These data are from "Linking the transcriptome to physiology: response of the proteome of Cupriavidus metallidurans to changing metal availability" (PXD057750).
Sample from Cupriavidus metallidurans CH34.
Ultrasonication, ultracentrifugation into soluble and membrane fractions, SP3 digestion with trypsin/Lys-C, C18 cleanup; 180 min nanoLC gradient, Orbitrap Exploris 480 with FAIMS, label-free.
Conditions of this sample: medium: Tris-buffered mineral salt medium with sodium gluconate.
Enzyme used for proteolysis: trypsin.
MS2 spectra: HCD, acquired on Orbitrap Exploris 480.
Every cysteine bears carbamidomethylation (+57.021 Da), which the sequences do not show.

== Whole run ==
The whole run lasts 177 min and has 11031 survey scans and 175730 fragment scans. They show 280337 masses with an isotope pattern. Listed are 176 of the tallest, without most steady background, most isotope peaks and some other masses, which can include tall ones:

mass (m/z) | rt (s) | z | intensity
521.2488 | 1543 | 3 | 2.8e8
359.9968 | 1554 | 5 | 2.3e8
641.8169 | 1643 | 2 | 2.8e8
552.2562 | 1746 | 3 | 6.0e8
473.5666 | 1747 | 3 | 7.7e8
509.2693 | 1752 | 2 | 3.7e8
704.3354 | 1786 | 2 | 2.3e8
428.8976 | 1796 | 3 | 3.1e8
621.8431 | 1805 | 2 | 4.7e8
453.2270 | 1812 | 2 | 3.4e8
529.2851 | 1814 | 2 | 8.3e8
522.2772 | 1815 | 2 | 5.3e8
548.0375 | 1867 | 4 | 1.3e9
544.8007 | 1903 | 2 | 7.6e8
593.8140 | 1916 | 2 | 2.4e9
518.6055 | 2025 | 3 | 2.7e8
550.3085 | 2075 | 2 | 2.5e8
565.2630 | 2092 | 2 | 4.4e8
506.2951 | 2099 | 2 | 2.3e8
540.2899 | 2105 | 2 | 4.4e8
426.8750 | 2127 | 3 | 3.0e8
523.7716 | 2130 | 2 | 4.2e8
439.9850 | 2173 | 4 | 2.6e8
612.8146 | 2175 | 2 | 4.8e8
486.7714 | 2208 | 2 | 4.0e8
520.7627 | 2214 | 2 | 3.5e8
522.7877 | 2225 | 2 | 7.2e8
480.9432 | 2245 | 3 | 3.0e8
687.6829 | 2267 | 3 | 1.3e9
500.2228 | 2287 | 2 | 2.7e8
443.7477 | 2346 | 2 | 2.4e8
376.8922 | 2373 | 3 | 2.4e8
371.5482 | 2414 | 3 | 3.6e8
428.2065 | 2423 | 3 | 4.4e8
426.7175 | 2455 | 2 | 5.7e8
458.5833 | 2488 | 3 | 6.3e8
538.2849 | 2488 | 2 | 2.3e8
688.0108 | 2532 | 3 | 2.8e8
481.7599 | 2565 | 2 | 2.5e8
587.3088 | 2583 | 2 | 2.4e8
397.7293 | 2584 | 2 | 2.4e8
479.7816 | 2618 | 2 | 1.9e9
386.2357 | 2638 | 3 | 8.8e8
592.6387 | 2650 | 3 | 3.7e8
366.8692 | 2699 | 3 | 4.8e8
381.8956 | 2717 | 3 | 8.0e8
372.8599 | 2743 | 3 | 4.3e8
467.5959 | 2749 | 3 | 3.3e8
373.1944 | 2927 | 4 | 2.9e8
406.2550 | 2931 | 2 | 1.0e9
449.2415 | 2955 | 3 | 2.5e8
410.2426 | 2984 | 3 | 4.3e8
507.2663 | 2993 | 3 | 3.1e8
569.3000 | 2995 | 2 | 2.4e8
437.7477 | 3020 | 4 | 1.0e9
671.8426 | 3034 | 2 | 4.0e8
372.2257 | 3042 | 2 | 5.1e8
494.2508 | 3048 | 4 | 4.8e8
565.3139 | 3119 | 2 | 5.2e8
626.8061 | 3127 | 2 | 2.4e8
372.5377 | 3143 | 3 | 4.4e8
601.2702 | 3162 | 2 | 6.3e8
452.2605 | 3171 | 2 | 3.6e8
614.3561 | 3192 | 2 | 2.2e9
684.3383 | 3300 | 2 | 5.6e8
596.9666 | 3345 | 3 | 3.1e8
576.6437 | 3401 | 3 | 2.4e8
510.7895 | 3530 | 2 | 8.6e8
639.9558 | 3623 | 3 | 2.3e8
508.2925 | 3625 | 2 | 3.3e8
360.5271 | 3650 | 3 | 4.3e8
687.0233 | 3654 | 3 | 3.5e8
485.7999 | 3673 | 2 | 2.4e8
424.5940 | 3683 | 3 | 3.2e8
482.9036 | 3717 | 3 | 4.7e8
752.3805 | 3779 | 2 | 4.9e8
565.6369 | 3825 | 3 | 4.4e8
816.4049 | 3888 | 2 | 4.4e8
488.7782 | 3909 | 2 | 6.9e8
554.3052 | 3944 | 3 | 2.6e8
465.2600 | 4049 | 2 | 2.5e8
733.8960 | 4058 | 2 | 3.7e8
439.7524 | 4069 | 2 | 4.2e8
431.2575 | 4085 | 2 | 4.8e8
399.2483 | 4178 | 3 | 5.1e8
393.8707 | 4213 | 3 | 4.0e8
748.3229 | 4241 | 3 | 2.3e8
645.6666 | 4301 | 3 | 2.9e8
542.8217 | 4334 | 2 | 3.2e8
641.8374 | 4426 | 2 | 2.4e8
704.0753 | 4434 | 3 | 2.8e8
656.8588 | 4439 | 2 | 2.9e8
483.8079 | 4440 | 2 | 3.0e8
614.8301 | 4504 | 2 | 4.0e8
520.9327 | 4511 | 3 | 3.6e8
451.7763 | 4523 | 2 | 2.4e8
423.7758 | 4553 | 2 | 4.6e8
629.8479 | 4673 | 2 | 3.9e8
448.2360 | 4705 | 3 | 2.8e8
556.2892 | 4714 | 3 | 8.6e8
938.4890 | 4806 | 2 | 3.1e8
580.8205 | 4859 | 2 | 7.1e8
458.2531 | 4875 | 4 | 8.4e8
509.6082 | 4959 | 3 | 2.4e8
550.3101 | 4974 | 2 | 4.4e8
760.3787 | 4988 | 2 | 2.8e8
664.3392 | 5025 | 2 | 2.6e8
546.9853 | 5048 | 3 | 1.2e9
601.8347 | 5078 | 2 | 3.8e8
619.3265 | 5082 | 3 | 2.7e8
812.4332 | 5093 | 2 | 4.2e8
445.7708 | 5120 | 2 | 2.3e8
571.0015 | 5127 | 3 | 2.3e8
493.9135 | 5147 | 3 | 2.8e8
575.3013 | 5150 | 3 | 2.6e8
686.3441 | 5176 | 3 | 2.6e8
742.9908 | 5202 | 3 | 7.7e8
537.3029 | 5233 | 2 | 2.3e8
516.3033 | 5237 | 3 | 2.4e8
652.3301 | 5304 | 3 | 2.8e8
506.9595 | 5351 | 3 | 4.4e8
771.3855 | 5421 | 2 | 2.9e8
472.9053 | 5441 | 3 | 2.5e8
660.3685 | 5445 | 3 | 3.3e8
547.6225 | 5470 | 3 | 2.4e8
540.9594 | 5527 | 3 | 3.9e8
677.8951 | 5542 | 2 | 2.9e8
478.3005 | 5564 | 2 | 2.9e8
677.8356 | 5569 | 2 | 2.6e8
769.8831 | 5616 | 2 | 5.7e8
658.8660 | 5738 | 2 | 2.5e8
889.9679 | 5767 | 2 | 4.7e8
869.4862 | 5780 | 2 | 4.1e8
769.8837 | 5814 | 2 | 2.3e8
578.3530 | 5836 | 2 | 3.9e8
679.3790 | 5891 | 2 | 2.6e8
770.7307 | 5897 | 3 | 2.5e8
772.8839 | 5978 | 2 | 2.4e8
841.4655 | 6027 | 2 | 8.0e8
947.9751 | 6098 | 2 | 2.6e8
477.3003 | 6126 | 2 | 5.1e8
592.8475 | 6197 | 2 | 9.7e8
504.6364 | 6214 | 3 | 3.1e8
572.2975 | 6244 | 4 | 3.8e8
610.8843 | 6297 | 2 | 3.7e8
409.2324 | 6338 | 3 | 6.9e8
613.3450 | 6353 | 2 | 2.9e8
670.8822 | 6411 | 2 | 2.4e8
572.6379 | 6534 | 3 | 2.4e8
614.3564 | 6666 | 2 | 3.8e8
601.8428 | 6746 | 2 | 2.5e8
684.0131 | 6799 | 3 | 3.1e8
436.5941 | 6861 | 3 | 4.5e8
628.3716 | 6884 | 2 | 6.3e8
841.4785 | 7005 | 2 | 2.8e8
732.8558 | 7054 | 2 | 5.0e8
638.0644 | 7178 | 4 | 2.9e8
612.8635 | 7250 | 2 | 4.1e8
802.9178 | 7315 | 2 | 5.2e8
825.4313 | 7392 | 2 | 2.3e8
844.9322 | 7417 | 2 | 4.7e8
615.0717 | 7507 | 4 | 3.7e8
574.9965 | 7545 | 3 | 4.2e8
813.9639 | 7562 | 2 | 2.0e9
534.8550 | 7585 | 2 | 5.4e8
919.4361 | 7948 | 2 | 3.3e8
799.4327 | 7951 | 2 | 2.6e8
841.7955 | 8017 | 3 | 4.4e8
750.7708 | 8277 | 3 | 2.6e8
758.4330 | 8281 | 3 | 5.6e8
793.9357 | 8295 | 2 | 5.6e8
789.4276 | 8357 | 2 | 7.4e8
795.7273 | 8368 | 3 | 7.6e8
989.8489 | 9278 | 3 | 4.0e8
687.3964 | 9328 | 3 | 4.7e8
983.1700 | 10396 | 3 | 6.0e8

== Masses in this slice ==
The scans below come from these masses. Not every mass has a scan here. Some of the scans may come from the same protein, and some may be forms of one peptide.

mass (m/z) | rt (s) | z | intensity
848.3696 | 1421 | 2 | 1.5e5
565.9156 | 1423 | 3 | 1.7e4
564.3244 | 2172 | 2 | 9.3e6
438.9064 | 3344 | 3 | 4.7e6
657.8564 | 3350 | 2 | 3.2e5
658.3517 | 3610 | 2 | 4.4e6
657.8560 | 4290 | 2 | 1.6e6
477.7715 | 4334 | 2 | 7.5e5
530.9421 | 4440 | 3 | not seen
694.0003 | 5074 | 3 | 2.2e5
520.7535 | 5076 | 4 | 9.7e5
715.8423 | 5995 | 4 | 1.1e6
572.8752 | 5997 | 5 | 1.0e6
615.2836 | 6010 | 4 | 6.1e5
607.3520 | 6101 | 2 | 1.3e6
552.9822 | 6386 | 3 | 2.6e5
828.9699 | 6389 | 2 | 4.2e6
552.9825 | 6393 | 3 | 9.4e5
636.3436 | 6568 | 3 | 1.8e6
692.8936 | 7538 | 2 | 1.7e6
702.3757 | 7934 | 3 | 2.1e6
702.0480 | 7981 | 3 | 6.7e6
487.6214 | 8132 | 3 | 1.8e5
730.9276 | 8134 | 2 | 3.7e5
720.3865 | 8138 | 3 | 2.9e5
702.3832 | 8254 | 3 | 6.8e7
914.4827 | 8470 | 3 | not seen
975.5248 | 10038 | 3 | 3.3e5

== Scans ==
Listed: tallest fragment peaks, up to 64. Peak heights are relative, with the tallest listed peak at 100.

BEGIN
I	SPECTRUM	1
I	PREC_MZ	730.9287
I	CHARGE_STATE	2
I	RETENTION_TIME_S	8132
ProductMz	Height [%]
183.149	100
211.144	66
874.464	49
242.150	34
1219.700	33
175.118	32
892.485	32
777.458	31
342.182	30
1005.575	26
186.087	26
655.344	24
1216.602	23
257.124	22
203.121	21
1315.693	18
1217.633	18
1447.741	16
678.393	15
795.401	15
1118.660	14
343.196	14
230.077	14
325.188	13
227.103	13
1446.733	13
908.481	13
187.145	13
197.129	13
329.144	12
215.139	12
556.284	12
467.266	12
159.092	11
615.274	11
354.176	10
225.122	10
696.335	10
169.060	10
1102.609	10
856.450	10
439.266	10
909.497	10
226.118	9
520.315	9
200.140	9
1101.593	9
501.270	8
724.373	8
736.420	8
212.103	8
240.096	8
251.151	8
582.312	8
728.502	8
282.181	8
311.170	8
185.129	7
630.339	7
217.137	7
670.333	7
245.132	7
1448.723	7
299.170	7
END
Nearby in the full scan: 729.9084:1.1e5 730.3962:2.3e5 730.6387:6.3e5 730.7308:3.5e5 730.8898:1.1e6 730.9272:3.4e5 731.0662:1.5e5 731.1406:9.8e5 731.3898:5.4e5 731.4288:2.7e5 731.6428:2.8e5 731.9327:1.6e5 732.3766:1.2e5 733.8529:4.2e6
Matched peaks: 874.464 = y8-H2O, 242.150 = b2, 1219.700 = y11, 175.118 = y1, 892.485 = y8, 777.458 = y7, 1005.575 = y9, 678.393 = y6, 1118.660 = y10, 343.196 = b3, 325.188 = b3-H2O, 225.122 = b2-NH3
Sequence: LQTLLDVGLGYIR, 99%
From: UvrABC system protein A (uvrA1, Q1LRM7)

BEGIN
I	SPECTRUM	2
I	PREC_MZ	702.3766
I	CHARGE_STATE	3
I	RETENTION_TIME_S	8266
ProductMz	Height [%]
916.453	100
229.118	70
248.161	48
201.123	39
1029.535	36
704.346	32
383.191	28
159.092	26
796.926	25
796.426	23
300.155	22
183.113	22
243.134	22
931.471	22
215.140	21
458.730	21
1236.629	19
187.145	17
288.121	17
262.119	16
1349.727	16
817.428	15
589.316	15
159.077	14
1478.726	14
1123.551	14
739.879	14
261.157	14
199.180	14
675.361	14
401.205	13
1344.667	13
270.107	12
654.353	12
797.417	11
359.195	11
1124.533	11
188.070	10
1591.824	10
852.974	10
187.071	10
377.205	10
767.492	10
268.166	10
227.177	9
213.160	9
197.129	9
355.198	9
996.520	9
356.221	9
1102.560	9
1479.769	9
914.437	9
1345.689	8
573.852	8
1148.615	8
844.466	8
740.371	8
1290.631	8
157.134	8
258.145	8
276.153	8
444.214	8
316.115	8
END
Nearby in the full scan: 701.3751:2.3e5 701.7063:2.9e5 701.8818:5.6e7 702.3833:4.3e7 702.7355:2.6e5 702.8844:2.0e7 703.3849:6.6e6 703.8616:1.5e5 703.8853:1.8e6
Matched peaks: 229.118 = b2, 248.161 = y2, 201.123 = a2, 383.191 = b4-H2O, 796.926 = y13^2 isotope, 796.426 = y13^2, 300.155 = b3, 1236.629 = y10, 288.121 = int(N(+0.98)AT), 1349.727 = y11, 1478.726 = y12, 1123.551 = y9, 739.879 = y12^2, 675.361 = y11^2, 401.205 = b4, 359.195 = y3-H2O, 1591.824 = y13, 852.974 = y14^2, 377.205 = y3, 996.520 = y17^2, 356.221 = int(ILE)
Sequence: LN(+0.98)ATILEILNDRDFVETK, 99%
From: Extra-cytoplasmic solute receptor (bug, Q1LFD5)

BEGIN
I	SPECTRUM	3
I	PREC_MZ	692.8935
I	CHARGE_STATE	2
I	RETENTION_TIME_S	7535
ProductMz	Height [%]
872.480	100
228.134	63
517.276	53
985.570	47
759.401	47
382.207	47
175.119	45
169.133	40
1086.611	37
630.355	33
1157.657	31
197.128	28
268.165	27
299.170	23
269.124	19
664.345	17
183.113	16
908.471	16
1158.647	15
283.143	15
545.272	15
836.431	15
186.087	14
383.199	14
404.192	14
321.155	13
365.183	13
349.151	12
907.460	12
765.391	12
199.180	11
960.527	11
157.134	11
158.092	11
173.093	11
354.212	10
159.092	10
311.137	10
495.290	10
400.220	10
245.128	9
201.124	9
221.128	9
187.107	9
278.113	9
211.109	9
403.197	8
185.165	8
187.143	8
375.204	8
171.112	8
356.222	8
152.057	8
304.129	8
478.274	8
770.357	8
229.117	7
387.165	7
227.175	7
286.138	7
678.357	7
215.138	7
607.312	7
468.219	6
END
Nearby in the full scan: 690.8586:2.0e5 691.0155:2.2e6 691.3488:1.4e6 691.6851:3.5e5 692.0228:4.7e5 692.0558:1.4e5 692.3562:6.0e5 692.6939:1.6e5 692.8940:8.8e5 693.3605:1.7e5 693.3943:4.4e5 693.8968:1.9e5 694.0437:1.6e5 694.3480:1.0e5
Matched peaks: 872.480 = y7, 228.134 = b2, 517.276 = y4, 985.570 = y8, 759.401 = y6, 382.207 = b4-H2O, 175.119 = y1, 1086.611 = y9, 630.355 = y5, 1157.657 = y10, 197.128 = int(TI-H2O), 299.170 = b3, 186.087 = int(NA), 383.199 = b4-NH3, 404.192 = y3, 199.180 = int(IL-CO), 158.092 = y1-NH3, 173.093 = int(AT), 495.290 = b5-H2O, 400.220 = b4, 211.109 = b2-NH3, 187.143 = int(TI-CO), 387.165 = y3-NH3, 227.175 = int(IL), 215.138 = int(TI)
Sequence: LNATILEILNDR, 99%
From: Extra-cytoplasmic solute receptor (bug, Q1LFD5)

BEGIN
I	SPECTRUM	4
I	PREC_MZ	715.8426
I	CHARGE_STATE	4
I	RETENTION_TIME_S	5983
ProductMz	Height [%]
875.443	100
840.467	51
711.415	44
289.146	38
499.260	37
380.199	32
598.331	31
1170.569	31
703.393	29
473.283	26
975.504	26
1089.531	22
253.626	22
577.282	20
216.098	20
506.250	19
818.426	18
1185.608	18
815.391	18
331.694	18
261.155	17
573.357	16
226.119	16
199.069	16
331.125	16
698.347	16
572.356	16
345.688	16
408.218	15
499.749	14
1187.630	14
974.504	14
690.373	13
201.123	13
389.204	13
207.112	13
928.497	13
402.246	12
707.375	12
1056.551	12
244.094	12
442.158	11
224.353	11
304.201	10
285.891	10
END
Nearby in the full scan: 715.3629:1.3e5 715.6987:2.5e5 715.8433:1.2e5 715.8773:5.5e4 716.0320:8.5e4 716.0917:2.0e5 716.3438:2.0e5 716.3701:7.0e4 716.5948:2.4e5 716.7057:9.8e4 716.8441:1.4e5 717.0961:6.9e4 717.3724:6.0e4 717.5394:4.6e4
Matched peaks: 289.146 = b5^2, 380.199 = b7-H2O^2, 253.626 = b4^2, 577.282 = b5, 506.250 = b4, 1185.608 = y10, 815.391 = y15^2, 261.155 = y2, 345.688 = b6^2, 408.218 = y3, 690.373 = b6, 389.204 = b7^2, 707.375 = y6
Sequence: DRPHALSYGSFGN(+0.98)GSQPHLMGELFNK, 85% or DRPHALSYGSFGNGSQ(+0.98)PHLMGELFNK, 5%
From: Extra-cytoplasmic solute receptor (bug, Q1LFD5)

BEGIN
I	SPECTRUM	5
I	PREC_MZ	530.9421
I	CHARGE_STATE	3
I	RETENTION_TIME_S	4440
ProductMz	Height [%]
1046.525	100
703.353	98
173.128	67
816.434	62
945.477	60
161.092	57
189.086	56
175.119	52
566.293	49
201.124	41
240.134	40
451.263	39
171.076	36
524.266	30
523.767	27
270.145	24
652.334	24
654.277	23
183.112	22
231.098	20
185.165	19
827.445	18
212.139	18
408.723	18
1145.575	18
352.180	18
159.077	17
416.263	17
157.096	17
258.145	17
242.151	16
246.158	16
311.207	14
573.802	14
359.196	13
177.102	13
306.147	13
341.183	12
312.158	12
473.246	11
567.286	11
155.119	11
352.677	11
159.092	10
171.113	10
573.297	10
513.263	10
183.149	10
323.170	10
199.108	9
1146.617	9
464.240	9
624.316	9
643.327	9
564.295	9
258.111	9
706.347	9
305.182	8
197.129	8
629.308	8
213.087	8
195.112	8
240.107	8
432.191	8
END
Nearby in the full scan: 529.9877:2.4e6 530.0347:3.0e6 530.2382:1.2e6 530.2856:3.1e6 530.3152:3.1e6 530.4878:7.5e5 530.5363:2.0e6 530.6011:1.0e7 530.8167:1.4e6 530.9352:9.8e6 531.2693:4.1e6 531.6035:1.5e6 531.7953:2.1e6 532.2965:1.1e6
Matched peaks: 1046.525 = y8, 703.353 = y5, 173.128 = int(TV-CO), 816.434 = y6, 945.477 = y7, 161.092 = a2, 189.086 = b2, 175.119 = y1, 566.293 = y4, 201.124 = int(TV), 240.134 = int(TVG-H2O), 451.263 = y3, 171.076 = b2-H2O, 524.266 = y8^2 isotope, 523.767 = y8^2, 270.145 = b3-H2O, 652.334 = y11^2, 183.112 = int(TV-H2O), 231.098 = int(TE), 408.723 = y6^2, 352.180 = y5^2, 159.077 = int(GT), 157.096 = int(VG), 258.145 = int(TVG), 573.802 = y9^2 isotope, 473.246 = y7^2, 573.297 = y9^2, 513.263 = b10^2, 464.240 = y7-H2O^2, 643.327 = y11-H2O^2, 564.295 = y9-H2O^2, 213.087 = int(TE-H2O)
Sequence: STVGTVTEIHDYLR, 99%
From: UvrABC system protein A (uvrA1, Q1LRM7)

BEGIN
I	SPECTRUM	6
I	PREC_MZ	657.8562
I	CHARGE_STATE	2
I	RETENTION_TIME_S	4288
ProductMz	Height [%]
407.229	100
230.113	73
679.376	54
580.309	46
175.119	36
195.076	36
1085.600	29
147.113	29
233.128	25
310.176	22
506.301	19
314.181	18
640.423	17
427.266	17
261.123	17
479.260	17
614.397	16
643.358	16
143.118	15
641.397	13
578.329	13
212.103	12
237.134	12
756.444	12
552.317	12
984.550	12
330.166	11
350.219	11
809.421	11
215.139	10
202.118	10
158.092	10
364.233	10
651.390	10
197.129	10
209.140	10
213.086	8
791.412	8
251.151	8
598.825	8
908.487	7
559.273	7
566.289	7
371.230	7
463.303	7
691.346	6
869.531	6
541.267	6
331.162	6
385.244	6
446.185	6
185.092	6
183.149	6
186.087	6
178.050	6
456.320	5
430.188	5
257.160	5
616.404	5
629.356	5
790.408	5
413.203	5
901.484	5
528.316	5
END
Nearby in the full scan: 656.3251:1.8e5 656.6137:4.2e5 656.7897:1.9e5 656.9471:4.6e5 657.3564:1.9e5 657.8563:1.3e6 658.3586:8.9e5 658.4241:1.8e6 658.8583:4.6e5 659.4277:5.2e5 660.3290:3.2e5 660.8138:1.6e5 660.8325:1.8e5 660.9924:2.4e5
Matched peaks: 407.229 = y3, 230.113 = int(AGT), 147.113 = y1, 310.176 = y2, 506.301 = y4, 643.358 = y5, 212.103 = int(AGT-H2O), 330.166 = int(TDL), 809.421 = b8, 791.412 = b8-H2O, 908.487 = b9
Sequence: LAGTDLTHVPYK, 80% or LAGTDTLHVPYK, 5%
The order of two neighbouring residues is in doubt.
From: Extra-cytoplasmic solute receptor (bug, Q1LFD5), if the peptide is right

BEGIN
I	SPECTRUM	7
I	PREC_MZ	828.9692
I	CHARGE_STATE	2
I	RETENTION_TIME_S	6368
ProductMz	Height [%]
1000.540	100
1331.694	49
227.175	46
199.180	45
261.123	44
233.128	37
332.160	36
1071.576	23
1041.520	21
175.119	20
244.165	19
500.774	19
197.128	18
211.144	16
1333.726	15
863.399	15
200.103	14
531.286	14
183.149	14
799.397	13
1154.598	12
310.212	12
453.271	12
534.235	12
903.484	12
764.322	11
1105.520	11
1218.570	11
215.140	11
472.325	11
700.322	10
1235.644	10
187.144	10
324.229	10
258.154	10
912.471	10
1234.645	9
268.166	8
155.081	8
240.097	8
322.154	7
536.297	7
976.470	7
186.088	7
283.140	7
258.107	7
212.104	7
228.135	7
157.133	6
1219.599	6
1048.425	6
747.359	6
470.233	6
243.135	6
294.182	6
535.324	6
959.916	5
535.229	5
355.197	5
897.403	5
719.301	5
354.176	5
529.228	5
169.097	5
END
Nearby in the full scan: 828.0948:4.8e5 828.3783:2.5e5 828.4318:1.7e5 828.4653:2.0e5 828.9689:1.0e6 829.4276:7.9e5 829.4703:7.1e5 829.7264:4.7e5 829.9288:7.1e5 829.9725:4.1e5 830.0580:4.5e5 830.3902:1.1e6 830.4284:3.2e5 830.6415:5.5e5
Matched peaks: 1000.540 = y10, 1331.694 = y13, 227.175 = b2, 199.180 = a2, 332.160 = int(PYA), 1071.576 = y11, 175.119 = y1, 500.774 = y10^2, 310.212 = int(IVP), 903.484 = y9, 472.325 = y4, 1235.644 = y12 isotope, 1234.645 = y12, 536.297 = y11^2, 283.140 = int(APGG), 212.104 = int(PGG), 529.228 = int(PGGTTD)
Sequence: LIVPYAPGGTTDIIAR, 99%
From: Extra-cytoplasmic solute receptor (bug, Q1LFD5)

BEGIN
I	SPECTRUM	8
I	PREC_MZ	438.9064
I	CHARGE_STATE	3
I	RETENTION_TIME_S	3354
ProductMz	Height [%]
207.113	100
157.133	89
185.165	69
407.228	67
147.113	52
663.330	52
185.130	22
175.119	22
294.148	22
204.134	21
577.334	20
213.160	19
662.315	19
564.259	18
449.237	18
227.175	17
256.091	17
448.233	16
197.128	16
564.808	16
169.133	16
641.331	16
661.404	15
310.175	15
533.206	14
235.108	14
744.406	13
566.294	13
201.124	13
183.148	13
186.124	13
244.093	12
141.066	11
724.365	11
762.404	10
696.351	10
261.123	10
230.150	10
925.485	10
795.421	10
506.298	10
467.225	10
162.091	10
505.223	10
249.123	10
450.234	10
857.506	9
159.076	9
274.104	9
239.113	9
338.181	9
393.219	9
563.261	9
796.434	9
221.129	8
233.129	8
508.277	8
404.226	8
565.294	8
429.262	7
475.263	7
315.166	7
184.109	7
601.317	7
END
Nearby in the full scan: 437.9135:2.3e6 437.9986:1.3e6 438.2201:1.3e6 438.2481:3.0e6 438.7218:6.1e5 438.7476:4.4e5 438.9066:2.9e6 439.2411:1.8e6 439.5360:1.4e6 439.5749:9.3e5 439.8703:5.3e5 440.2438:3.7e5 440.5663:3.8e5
Matched peaks: 157.133 = a2, 407.228 = y3, 147.113 = y1, 185.130 = b2, 256.091 = int(GTD-H2O), 310.175 = y2, 744.406 = y6, 506.298 = y4, 467.225 = int(DLTH), 274.104 = int(GTD), 338.181 = int(THV), 601.317 = y11^2
Sequence: LAGTDLTHVPYK, 99%
From: Extra-cytoplasmic solute receptor (bug, Q1LFD5)

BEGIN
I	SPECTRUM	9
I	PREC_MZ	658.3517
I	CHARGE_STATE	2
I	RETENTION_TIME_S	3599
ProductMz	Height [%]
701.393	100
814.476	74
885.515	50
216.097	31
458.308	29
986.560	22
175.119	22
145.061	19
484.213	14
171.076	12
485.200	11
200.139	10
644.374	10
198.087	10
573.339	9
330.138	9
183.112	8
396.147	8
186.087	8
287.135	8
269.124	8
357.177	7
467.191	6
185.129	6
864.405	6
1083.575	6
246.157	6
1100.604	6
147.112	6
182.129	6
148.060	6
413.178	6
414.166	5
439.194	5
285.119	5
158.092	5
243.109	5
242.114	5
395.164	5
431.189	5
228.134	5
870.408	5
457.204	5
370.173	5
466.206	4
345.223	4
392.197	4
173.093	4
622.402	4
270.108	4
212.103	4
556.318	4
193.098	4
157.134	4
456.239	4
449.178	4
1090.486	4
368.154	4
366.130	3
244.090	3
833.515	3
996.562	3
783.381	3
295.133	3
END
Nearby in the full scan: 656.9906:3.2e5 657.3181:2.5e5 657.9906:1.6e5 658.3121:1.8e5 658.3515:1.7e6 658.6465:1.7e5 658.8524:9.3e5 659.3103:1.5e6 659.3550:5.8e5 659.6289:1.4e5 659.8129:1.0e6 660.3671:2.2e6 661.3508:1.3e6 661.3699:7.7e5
Matched peaks: 701.393 = y7, 814.476 = y8, 885.515 = y9, 216.097 = b3, 458.308 = y4, 986.560 = y10, 175.119 = y1, 145.061 = b2, 484.213 = b6-H2O, 485.200 = b6-NH3, 644.374 = y6, 198.087 = b3-H2O, 573.339 = y5, 330.138 = b4, 186.087 = int(AN), 287.135 = int(ANT), 269.124 = int(ANT-H2O), 357.177 = int(IGAD), 185.129 = int(AI), 1083.575 = y11-NH3, 246.157 = y2, 1100.604 = y11, 413.178 = b5-H2O, 414.166 = b5-NH3, 158.092 = y1-NH3, 243.109 = int(GAN), 431.189 = b5, 345.223 = y3, 173.093 = int(TA), 157.134 = int(AI-CO), 244.090 = int(GAD)
Sequence: SGANTAIGADLVAR, 99%
From: Extra-cytoplasmic solute receptor (bug, Q1LFD5)

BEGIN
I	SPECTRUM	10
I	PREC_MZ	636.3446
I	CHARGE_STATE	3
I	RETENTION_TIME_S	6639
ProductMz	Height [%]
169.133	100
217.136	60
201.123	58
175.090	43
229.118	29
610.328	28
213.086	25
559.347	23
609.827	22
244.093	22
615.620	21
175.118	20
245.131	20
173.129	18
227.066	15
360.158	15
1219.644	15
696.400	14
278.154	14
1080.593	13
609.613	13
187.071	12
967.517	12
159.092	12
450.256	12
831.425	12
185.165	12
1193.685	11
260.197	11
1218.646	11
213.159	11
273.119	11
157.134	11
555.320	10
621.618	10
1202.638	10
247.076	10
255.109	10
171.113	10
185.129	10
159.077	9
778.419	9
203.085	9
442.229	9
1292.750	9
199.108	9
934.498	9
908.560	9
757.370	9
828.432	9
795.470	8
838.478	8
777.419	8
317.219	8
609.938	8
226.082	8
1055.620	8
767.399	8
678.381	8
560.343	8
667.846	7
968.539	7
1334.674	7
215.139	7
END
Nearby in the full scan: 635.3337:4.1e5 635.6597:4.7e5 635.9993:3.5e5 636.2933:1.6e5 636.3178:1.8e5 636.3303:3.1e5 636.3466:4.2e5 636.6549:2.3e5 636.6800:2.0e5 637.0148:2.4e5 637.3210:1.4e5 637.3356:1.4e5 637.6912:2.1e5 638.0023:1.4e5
Matched peaks: 244.093 = b2, 227.066 = b2-NH3, 1080.593 = y9, 967.517 = y8, 1193.685 = y10, 260.197 = y2, 273.119 = a3, 1292.750 = y11, 838.478 = y7, 226.082 = b2-H2O
Sequence: DQGNTVVIIEHNLDVIK, 90%
From: UvrABC system protein A (uvrA1, Q1LRM7)

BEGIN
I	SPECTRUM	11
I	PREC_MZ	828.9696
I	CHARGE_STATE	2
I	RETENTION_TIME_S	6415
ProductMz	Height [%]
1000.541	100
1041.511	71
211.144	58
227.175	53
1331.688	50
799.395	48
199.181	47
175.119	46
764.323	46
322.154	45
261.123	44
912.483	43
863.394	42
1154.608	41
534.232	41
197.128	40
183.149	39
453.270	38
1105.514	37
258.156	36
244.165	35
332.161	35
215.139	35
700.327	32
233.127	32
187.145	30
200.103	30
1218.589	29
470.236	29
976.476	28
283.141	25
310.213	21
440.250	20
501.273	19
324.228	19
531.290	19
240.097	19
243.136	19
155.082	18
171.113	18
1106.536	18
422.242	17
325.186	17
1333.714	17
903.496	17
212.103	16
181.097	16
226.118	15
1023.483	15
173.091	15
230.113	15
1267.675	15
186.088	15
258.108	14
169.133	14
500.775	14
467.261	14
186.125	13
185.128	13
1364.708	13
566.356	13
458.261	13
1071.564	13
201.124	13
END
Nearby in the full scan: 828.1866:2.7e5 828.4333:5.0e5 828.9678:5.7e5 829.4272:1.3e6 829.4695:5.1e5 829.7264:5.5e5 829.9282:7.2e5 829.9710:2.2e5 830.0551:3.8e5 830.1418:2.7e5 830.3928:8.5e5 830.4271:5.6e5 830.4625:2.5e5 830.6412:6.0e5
Same precursor as scan 7. Shared peaks include that scan's b2, y1, y9, y10, y10^2 and y13.
Matched peaks: 1000.541 = y10, 227.175 = b2, 1331.688 = y13, 199.181 = a2, 175.119 = y1, 903.496 = y9, 500.775 = y10^2
Sequence: LIVPYAPGGTTDIIAR, 90%
From: Extra-cytoplasmic solute receptor (bug, Q1LFD5)

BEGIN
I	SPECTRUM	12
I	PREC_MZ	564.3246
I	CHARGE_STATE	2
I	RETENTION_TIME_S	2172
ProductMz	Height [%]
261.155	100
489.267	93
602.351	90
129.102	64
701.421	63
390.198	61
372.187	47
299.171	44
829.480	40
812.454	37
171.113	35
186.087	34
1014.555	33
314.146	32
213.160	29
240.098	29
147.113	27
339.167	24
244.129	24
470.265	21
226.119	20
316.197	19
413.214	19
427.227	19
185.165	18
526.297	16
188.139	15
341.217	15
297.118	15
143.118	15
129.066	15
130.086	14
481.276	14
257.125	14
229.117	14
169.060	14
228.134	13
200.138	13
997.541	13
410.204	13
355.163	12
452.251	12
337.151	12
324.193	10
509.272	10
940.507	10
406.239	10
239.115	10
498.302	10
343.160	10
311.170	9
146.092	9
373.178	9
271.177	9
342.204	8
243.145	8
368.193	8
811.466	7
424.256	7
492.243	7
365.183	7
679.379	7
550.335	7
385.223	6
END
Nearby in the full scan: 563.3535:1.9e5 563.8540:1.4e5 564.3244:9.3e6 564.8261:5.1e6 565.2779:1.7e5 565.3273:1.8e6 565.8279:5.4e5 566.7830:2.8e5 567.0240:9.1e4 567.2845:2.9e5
Matched peaks: 261.155 = y2, 489.267 = y4, 602.351 = y5, 129.102 = y1-H2O, 701.421 = y6, 390.198 = y3, 372.187 = y3-H2O, 299.171 = b3, 829.480 = y7, 812.454 = y7-NH3, 171.113 = b2, 186.087 = int(GQ), 1014.555 = y9, 314.146 = int(GQQ), 213.160 = int(VI), 147.113 = y1, 244.129 = y2-NH3, 470.265 = y8-H2O^2, 413.214 = int(GQQV), 427.227 = b4, 185.165 = int(VI-CO), 526.297 = b5, 341.217 = int(QVI), 143.118 = a2, 130.086 = y1-NH3, 257.125 = int(QQ), 229.117 = int(VE), 228.134 = int(QV), 200.138 = int(QV-CO), 997.541 = y9-NH3, 410.204 = b4-NH3, 509.272 = b5-NH3, 940.507 = y8-NH3, 406.239 = y7-H2O^2, 498.302 = a5, 343.160 = int(VEN), 271.177 = a3, 342.204 = y6-H2O^2, 243.145 = y2-H2O, 811.466 = y7-H2O
Sequence: LGQQVIVENK, 99%
From: Extra-cytoplasmic solute receptor (bug, Q1LFD5)

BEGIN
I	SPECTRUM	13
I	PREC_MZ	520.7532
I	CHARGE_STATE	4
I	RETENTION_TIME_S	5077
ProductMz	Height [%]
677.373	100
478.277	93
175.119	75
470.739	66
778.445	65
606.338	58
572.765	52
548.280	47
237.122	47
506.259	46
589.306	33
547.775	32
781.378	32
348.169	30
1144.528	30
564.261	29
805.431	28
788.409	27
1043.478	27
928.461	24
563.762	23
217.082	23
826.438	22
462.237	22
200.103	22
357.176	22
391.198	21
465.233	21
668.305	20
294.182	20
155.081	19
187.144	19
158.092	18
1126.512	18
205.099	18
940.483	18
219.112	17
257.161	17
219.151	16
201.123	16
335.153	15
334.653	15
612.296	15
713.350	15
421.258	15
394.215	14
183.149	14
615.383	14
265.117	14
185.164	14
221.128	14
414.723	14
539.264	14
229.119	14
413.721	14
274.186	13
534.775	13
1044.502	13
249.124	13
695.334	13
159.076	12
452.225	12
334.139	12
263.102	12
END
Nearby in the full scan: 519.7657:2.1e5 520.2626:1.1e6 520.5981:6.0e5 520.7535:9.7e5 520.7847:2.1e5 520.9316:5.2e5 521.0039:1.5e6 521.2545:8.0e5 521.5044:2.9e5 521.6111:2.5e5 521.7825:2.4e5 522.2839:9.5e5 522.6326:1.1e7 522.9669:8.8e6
Matched peaks: 677.373 = y6, 478.277 = y4, 175.119 = y1, 606.338 = y5, 572.765 = b10^2, 589.306 = y5-NH3, 781.378 = b7, 1144.528 = b10, 564.261 = b10-NH3^2, 805.431 = y7, 788.409 = y7-NH3, 1043.478 = b9, 928.461 = b8, 563.762 = b10-H2O^2, 217.082 = int(TD), 200.103 = int(QA), 391.198 = b7^2, 668.305 = b6, 158.092 = y1-NH3, 1126.512 = b10-H2O, 205.099 = int(GF), 257.161 = y2-NH3, 201.123 = int(DL-CO), 334.653 = b6^2, 421.258 = y3, 229.119 = int(DL), 274.186 = y2, 452.225 = b4, 263.102 = int(FD)
Sequence: KGEHTDLFDTMQAQGFVR, 99%
From: UvrABC system protein A (uvrA1, Q1LRM7)

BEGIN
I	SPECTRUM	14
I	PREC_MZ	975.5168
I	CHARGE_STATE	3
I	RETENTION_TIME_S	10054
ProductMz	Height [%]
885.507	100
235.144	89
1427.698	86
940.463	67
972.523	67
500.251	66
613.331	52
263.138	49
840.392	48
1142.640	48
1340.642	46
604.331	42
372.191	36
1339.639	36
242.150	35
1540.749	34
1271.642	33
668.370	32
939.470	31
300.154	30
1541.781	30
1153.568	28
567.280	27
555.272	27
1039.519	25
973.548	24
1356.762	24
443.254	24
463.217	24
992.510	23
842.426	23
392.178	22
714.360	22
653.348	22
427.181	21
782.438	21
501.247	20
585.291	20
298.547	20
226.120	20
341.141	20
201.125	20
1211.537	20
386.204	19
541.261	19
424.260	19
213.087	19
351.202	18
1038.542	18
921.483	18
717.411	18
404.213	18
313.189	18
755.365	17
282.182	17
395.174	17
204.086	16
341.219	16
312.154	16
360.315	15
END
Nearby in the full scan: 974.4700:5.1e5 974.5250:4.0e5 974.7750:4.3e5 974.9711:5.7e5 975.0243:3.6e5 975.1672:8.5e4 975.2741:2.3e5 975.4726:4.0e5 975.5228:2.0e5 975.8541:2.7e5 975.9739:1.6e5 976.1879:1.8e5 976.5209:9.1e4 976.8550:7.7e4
Matched peaks: 885.507 = y8, 1427.698 = b12, 972.523 = y9, 500.251 = b4, 613.331 = b5, 1142.640 = y11, 604.331 = y5, 372.191 = b3, 1540.749 = b13, 300.154 = int(IEG), 443.254 = y8^2, 714.360 = b12^2, 653.348 = int(PDVDLI), 427.181 = int(PDVD), 386.204 = y3-H2O, 717.411 = y6, 404.213 = y3, 282.182 = int(PAI), 312.154 = int(PDV)
Sequence: (-17.03)-QFLQLMEKPDVDLIEGLSPAISIEQK, 90%
From: UvrABC system protein A (uvrA1, Q1LRM7)

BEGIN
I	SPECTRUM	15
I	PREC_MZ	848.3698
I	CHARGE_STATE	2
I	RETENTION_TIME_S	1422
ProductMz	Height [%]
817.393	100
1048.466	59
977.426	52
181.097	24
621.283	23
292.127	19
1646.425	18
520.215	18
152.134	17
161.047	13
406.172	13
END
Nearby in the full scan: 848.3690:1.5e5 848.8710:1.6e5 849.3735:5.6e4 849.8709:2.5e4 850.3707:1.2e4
Matched peaks: 817.393 = y7, 1048.466 = y9, 977.426 = y8, 621.283 = y5, 292.127 = b2, 520.215 = b4, 406.172 = b3
Sequence: YQNNQACPVCQGTR, 99%
From: UvrABC system protein A (uvrA1, Q1LRM7)

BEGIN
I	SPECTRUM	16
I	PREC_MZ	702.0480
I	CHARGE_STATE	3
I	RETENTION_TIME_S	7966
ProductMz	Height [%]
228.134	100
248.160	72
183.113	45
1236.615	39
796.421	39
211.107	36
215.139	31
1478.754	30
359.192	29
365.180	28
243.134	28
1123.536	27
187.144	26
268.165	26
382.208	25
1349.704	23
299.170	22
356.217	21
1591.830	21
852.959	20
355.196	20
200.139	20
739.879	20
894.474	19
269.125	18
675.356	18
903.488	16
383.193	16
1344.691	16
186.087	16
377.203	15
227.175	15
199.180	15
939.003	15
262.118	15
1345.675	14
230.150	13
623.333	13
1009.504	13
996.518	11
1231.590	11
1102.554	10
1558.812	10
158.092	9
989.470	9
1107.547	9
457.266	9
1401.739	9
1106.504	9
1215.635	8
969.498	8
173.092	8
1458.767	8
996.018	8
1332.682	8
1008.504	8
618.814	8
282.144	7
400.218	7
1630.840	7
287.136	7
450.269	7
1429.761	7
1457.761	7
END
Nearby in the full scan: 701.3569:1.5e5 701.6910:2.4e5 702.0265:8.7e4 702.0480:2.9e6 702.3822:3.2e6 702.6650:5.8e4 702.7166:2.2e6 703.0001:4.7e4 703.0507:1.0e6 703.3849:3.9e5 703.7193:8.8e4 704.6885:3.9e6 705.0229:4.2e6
Relative to scan 2, this peptide measures about 0.99 Da lighter. Shared peaks include that scan's y10, y11, y11^2, y12, y12^2, y13, y13^2 and y14^2. Moved by the same mass, divided by the ion's charge: that scan's b2 to 228.134, b3 to 299.170, b4 to 400.218, y17^2 to 996.018.
Matched peaks: 228.134 = b2, 248.160 = y2, 1236.615 = y10, 796.421 = y13^2, 211.107 = b2-NH3, 215.139 = int(TI), 1478.754 = y12, 359.192 = y3-H2O, 243.134 = int(LE), 1123.536 = y9, 187.144 = int(TI-CO), 382.208 = b4-H2O, 1349.704 = y11, 299.170 = b3, 356.217 = int(ILE), 1591.830 = y13, 852.959 = y14^2, 200.139 = a2, 739.879 = y12^2, 894.474 = y7, 269.125 = int(NAT-H2O), 675.356 = y11^2, 903.488 = y15^2, 383.193 = b4-NH3, 186.087 = int(NA), 377.203 = y3, 227.175 = int(IL), 199.180 = int(IL-CO), 939.003 = y16^2, 230.150 = y2-H2O, 623.333 = y5, 1009.504 = y8, 996.518 = y17^2 isotope, 158.092 = int(NA-CO), 457.266 = int(TILE), 1106.504 = y9-NH3, 173.092 = int(AT), 996.018 = y17^2, 1332.682 = y11-NH3, 618.814 = y10^2, 282.144 = b3-NH3, 400.218 = b4, 287.136 = int(NAT)
Sequence: LNATILEILNDRDFVETK, 99%
From: Extra-cytoplasmic solute receptor (bug, Q1LFD5)

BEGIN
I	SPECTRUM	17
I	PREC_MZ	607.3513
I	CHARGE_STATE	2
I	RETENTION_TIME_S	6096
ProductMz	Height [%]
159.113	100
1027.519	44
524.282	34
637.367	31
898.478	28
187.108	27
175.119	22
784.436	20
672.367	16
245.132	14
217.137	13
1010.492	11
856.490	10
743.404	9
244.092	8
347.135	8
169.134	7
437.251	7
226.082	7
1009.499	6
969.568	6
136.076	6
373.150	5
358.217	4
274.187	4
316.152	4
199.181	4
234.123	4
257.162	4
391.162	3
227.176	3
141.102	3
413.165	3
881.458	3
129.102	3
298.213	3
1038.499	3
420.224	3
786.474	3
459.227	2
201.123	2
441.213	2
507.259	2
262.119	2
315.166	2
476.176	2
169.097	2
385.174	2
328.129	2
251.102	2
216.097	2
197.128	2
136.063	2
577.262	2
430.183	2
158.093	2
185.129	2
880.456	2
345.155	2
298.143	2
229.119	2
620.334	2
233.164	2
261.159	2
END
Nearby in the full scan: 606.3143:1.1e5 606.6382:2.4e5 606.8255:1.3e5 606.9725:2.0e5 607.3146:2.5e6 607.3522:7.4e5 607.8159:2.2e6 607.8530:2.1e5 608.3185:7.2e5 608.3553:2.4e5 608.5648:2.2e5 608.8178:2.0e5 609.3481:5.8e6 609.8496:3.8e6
Matched peaks: 175.119 = y1, 672.367 = y6, 245.132 = b2, 217.137 = a2, 856.490 = y8, 743.404 = y7, 969.568 = y9, 358.217 = b3, 158.093 = y1-NH3
Sequence: LMILAPVVSDR, 80%
From: UvrABC system protein A (uvrA1, Q1LRM7), if the peptide is right
Looks chimeric with: SVENFLSYVR [z=2] - 187.108 = b2, 274.187 = y2, 316.152 = b3, 437.251 = y3, 524.282 = y4, 577.262 = b5, 637.367 = y5, 784.436 = y6, 898.478 = y7, 1027.519 = y8

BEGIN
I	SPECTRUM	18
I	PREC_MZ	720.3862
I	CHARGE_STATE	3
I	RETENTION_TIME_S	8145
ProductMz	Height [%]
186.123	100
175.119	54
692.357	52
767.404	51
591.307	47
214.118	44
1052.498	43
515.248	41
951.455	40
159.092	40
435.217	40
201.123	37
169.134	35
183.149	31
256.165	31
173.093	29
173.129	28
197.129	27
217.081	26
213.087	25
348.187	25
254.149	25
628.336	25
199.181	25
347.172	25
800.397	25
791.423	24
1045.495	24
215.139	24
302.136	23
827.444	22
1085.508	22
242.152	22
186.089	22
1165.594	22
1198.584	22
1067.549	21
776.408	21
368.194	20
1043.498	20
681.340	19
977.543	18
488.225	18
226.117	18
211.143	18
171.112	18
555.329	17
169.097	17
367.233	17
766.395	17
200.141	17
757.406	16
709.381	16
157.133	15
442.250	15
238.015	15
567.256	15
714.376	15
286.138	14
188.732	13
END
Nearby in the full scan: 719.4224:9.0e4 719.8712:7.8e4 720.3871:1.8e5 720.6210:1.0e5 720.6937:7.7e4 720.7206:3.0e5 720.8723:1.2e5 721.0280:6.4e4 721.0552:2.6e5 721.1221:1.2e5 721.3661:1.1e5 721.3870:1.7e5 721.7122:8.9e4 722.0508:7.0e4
Matched peaks: 186.123 = a2, 692.357 = y8, 591.307 = y7, 214.118 = b2, 1052.498 = y11, 515.248 = b5, 951.455 = y10, 435.217 = y5, 348.187 = y4, 254.149 = int(PVG), 628.336 = b6, 791.423 = y9, 302.136 = int(TAE), 1165.594 = y12, 368.194 = b4-H2O, 977.543 = b10-NH3, 367.233 = int(IPVG), 757.406 = y16-H2O^2, 709.381 = y15-NH3^2, 714.376 = p-H2O^3
Sequence: NVTAEIPVGLLTCVTGVSGSGK, 99%
From: UvrABC system protein A (uvrA1, Q1LRM7)

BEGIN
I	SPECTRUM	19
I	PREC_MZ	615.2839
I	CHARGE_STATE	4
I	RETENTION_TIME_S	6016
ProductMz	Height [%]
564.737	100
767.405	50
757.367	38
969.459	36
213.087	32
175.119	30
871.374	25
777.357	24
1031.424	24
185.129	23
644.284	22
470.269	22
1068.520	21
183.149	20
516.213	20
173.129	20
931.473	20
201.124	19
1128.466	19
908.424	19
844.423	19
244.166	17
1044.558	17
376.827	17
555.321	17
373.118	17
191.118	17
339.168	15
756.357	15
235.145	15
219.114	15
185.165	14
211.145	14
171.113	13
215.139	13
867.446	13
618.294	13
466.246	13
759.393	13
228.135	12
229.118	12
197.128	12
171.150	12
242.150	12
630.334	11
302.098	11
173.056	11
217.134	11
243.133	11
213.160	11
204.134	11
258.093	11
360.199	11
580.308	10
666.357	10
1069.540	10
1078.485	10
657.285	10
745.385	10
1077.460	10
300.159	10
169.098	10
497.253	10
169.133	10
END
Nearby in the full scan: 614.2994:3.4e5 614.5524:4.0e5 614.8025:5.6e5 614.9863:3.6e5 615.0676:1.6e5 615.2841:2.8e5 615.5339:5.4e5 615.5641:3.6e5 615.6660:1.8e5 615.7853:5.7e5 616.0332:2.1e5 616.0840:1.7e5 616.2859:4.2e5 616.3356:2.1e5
Matched peaks: 564.737 = y9^2, 757.367 = b6, 969.459 = b8, 175.119 = y1, 871.374 = y7, 1031.424 = y8, 644.284 = b5, 1068.520 = b9, 516.213 = y8^2, 201.124 = a2, 1128.466 = y9, 376.827 = y9^3, 373.118 = int(PCD), 756.357 = y6, 229.118 = b2, 360.199 = y3, 1078.485 = b18^2, 657.285 = y5, 497.253 = y4
Sequence: VEMHFLPDVYVPCDVCHGQR, 99%
From: UvrABC system protein A (uvrA1, Q1LRM7)

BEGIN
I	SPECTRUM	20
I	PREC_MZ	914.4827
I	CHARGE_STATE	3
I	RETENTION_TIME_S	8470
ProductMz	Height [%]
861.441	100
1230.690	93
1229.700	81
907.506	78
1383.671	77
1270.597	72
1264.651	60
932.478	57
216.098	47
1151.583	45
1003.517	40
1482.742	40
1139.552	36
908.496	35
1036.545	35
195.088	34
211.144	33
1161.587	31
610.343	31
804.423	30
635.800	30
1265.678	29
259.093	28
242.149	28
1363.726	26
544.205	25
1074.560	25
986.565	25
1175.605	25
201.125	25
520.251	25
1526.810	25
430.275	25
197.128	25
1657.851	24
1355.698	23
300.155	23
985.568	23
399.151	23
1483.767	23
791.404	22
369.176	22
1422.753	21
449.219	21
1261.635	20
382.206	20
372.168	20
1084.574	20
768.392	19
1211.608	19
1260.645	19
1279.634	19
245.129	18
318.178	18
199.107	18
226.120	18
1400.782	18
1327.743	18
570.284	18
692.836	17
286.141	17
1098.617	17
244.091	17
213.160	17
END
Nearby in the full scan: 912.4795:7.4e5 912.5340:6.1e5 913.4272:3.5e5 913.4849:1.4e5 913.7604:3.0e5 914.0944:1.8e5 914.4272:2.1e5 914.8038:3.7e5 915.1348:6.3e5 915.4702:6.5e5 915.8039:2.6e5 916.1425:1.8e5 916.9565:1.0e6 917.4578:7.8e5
Matched peaks: 907.506 = y8, 1264.651 = y11, 1151.583 = y10, 908.496 = p-H2O^3, 1036.545 = y9, 610.343 = y5, 1363.726 = y12, 1526.810 = y13, 1657.851 = y14, 382.206 = b4-H2O, 1211.608 = b24-NH3^2
Sequence: LASQIGSGLTGVMYVLDEPSIGLHQR, 90%
From: UvrABC system protein A (uvrA1, Q1LRM7)

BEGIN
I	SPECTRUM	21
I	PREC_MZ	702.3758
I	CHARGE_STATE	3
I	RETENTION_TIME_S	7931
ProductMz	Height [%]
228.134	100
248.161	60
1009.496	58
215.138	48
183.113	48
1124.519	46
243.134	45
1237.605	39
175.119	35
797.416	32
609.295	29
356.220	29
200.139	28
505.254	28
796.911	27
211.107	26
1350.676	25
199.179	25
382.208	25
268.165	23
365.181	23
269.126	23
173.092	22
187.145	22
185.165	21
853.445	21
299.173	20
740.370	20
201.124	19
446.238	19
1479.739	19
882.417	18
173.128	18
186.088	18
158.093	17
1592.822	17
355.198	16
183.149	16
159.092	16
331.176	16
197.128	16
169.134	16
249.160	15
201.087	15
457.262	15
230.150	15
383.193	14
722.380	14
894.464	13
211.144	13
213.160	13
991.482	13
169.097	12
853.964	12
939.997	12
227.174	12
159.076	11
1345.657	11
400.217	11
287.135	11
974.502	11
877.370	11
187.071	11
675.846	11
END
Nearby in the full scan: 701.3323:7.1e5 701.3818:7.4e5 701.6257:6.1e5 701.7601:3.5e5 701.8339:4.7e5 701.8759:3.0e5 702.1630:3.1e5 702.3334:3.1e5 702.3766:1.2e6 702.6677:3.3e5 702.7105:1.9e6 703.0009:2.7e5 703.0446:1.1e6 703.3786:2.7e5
Against scan 16, this peptide measures about 0.98 Da heavier. Recurring here: scan 16's b2, b3, b4, y2, y7 and y8. Shifted by that mass, divided by the ion's charge: that scan's y9 to 1124.519, y10 to 1237.605, y11 to 1350.676, y11^2 to 675.846, y12 to 1479.739.
Matched peaks: 228.134 = b2, 248.161 = y2, 1009.496 = y8, 215.138 = int(TI), 1124.519 = y9, 243.134 = int(LE), 1237.605 = y10, 797.416 = y13^2 isotope, 356.220 = int(ILE), 200.139 = a2, 505.254 = y8^2, 796.911 = y13^2, 211.107 = b2-NH3, 1350.676 = y11, 199.179 = int(IL-CO), 382.208 = b4-H2O, 269.126 = int(NAT-H2O), 173.092 = int(AT), 187.145 = int(TI-CO), 853.445 = y14^2, 299.173 = b3, 740.370 = y12^2, 1479.739 = y12, 186.088 = int(NA), 158.093 = int(NA-CO), 1592.822 = y13, 197.128 = int(TI-H2O), 457.262 = int(TILE), 230.150 = y2-H2O, 383.193 = b4-NH3, 894.464 = y7, 991.482 = y8-H2O, 227.174 = int(IL), 400.217 = b4, 287.135 = int(NAT), 675.846 = y11^2
Sequence: LNATILEILN(+0.98)DRDFVETK, 99%
From: Extra-cytoplasmic solute receptor (bug, Q1LFD5)

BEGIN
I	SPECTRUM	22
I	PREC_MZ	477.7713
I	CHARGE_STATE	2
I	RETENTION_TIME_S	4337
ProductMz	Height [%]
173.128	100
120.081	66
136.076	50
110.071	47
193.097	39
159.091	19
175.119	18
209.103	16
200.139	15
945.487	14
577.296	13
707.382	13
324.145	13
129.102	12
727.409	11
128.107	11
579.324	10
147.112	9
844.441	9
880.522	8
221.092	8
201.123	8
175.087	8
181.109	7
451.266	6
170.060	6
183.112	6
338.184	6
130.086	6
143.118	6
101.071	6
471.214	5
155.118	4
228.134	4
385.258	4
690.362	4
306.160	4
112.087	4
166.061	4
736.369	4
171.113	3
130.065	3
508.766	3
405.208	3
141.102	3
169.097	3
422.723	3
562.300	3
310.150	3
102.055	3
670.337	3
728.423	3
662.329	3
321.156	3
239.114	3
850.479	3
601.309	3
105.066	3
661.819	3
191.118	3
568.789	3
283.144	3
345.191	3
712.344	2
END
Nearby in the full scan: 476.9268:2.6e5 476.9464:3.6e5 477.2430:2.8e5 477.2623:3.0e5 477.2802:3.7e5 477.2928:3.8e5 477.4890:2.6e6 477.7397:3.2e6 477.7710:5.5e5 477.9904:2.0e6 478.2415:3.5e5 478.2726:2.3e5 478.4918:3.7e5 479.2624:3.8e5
Matched peaks: 175.119 = y1, 200.139 = a2, 727.409 = y6, 228.134 = b2, 385.258 = y3, 112.087 = Imm-R-NH3
Sequence: NINLDLPR, 75%
From: UvrABC system protein A (uvrA1, Q1LRM7), if the peptide is right
Looks chimeric with: SIGYFWHATHQQIYR [z=4] - 201.123 = b2, 338.184 = y2, 451.266 = y3, 579.324 = y4, 707.382 = y5, 844.441 = y6, 945.487 = y7

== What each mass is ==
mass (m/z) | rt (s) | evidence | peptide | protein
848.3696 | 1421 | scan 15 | YQNNQACPVCQGTR | uvrA1
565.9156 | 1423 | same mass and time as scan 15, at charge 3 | YQNNQACPVCQGTR | uvrA1
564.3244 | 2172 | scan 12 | LGQQVIVENK | bug
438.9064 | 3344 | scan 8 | LAGTDLTHVPYK | bug
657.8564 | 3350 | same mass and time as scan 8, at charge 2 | LAGTDLTHVPYK | bug
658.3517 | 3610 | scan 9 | SGANTAIGADLVAR | bug
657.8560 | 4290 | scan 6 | LAGTDLTHVPYK (uncertain) | bug, if the peptide is right
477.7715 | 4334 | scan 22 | NINLDLPR (uncertain) | uvrA1, if the peptide is right
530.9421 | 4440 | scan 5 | STVGTVTEIHDYLR | uvrA1
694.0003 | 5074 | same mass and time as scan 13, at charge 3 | KGEHTDLFDTMQAQGFVR | uvrA1
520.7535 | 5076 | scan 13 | KGEHTDLFDTMQAQGFVR | uvrA1
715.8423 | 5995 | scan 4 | DRPHALSYGSFGN(+0.98)GSQPHLMGELFNK | bug
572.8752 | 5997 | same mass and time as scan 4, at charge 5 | DRPHALSYGSFGN(+0.98)GSQPHLMGELFNK | bug
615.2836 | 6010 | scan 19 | VEMHFLPDVYVPCDVCHGQR | uvrA1
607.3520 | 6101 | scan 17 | LMILAPVVSDR (uncertain) | uvrA1, if the peptide is right
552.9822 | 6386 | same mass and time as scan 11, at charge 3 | LIVPYAPGGTTDIIAR | bug
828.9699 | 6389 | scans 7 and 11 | LIVPYAPGGTTDIIAR | bug
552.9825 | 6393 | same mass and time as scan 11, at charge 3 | LIVPYAPGGTTDIIAR | bug
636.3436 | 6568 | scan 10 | DQGNTVVIIEHNLDVIK | uvrA1
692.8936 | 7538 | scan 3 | LNATILEILNDR | bug
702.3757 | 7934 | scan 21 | LNATILEILN(+0.98)DRDFVETK | bug
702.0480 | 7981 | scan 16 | LNATILEILNDRDFVETK | bug
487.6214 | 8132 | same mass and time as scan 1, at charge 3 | LQTLLDVGLGYIR | uvrA1
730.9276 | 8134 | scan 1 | LQTLLDVGLGYIR | uvrA1
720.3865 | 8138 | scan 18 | NVTAEIPVGLLTCVTGVSGSGK | uvrA1
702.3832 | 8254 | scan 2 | LN(+0.98)ATILEILNDRDFVETK | bug
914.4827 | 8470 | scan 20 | LASQIGSGLTGVMYVLDEPSIGLHQR | uvrA1
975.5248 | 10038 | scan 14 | (-17.03)-QFLQLMEKPDVDLIEGLSPAISIEQK | uvrA1

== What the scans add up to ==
- Scans 1, 5, 10, 13, 14, 15, 18, 19 and 20: 9 peptides of UvrABC system protein A (uvrA1, Q1LRM7). These scans cover residues 63-88, 96-109, 159-176, 408-421, 509-534, 637-658, 762-781, 821-833 and 891-907 of its 955 residues. Scans 17 and 22 may belong here too.
- Scans 2, 3, 4, 7, 8, 9, 11, 12, 16 and 21: 7 peptides of Extra-cytoplasmic solute receptor (bug, Q1LFD5). These scans cover residues 51-66, 76-99, 166-203 and 286-303 of its 341 residues. Scan 6 may belong here too.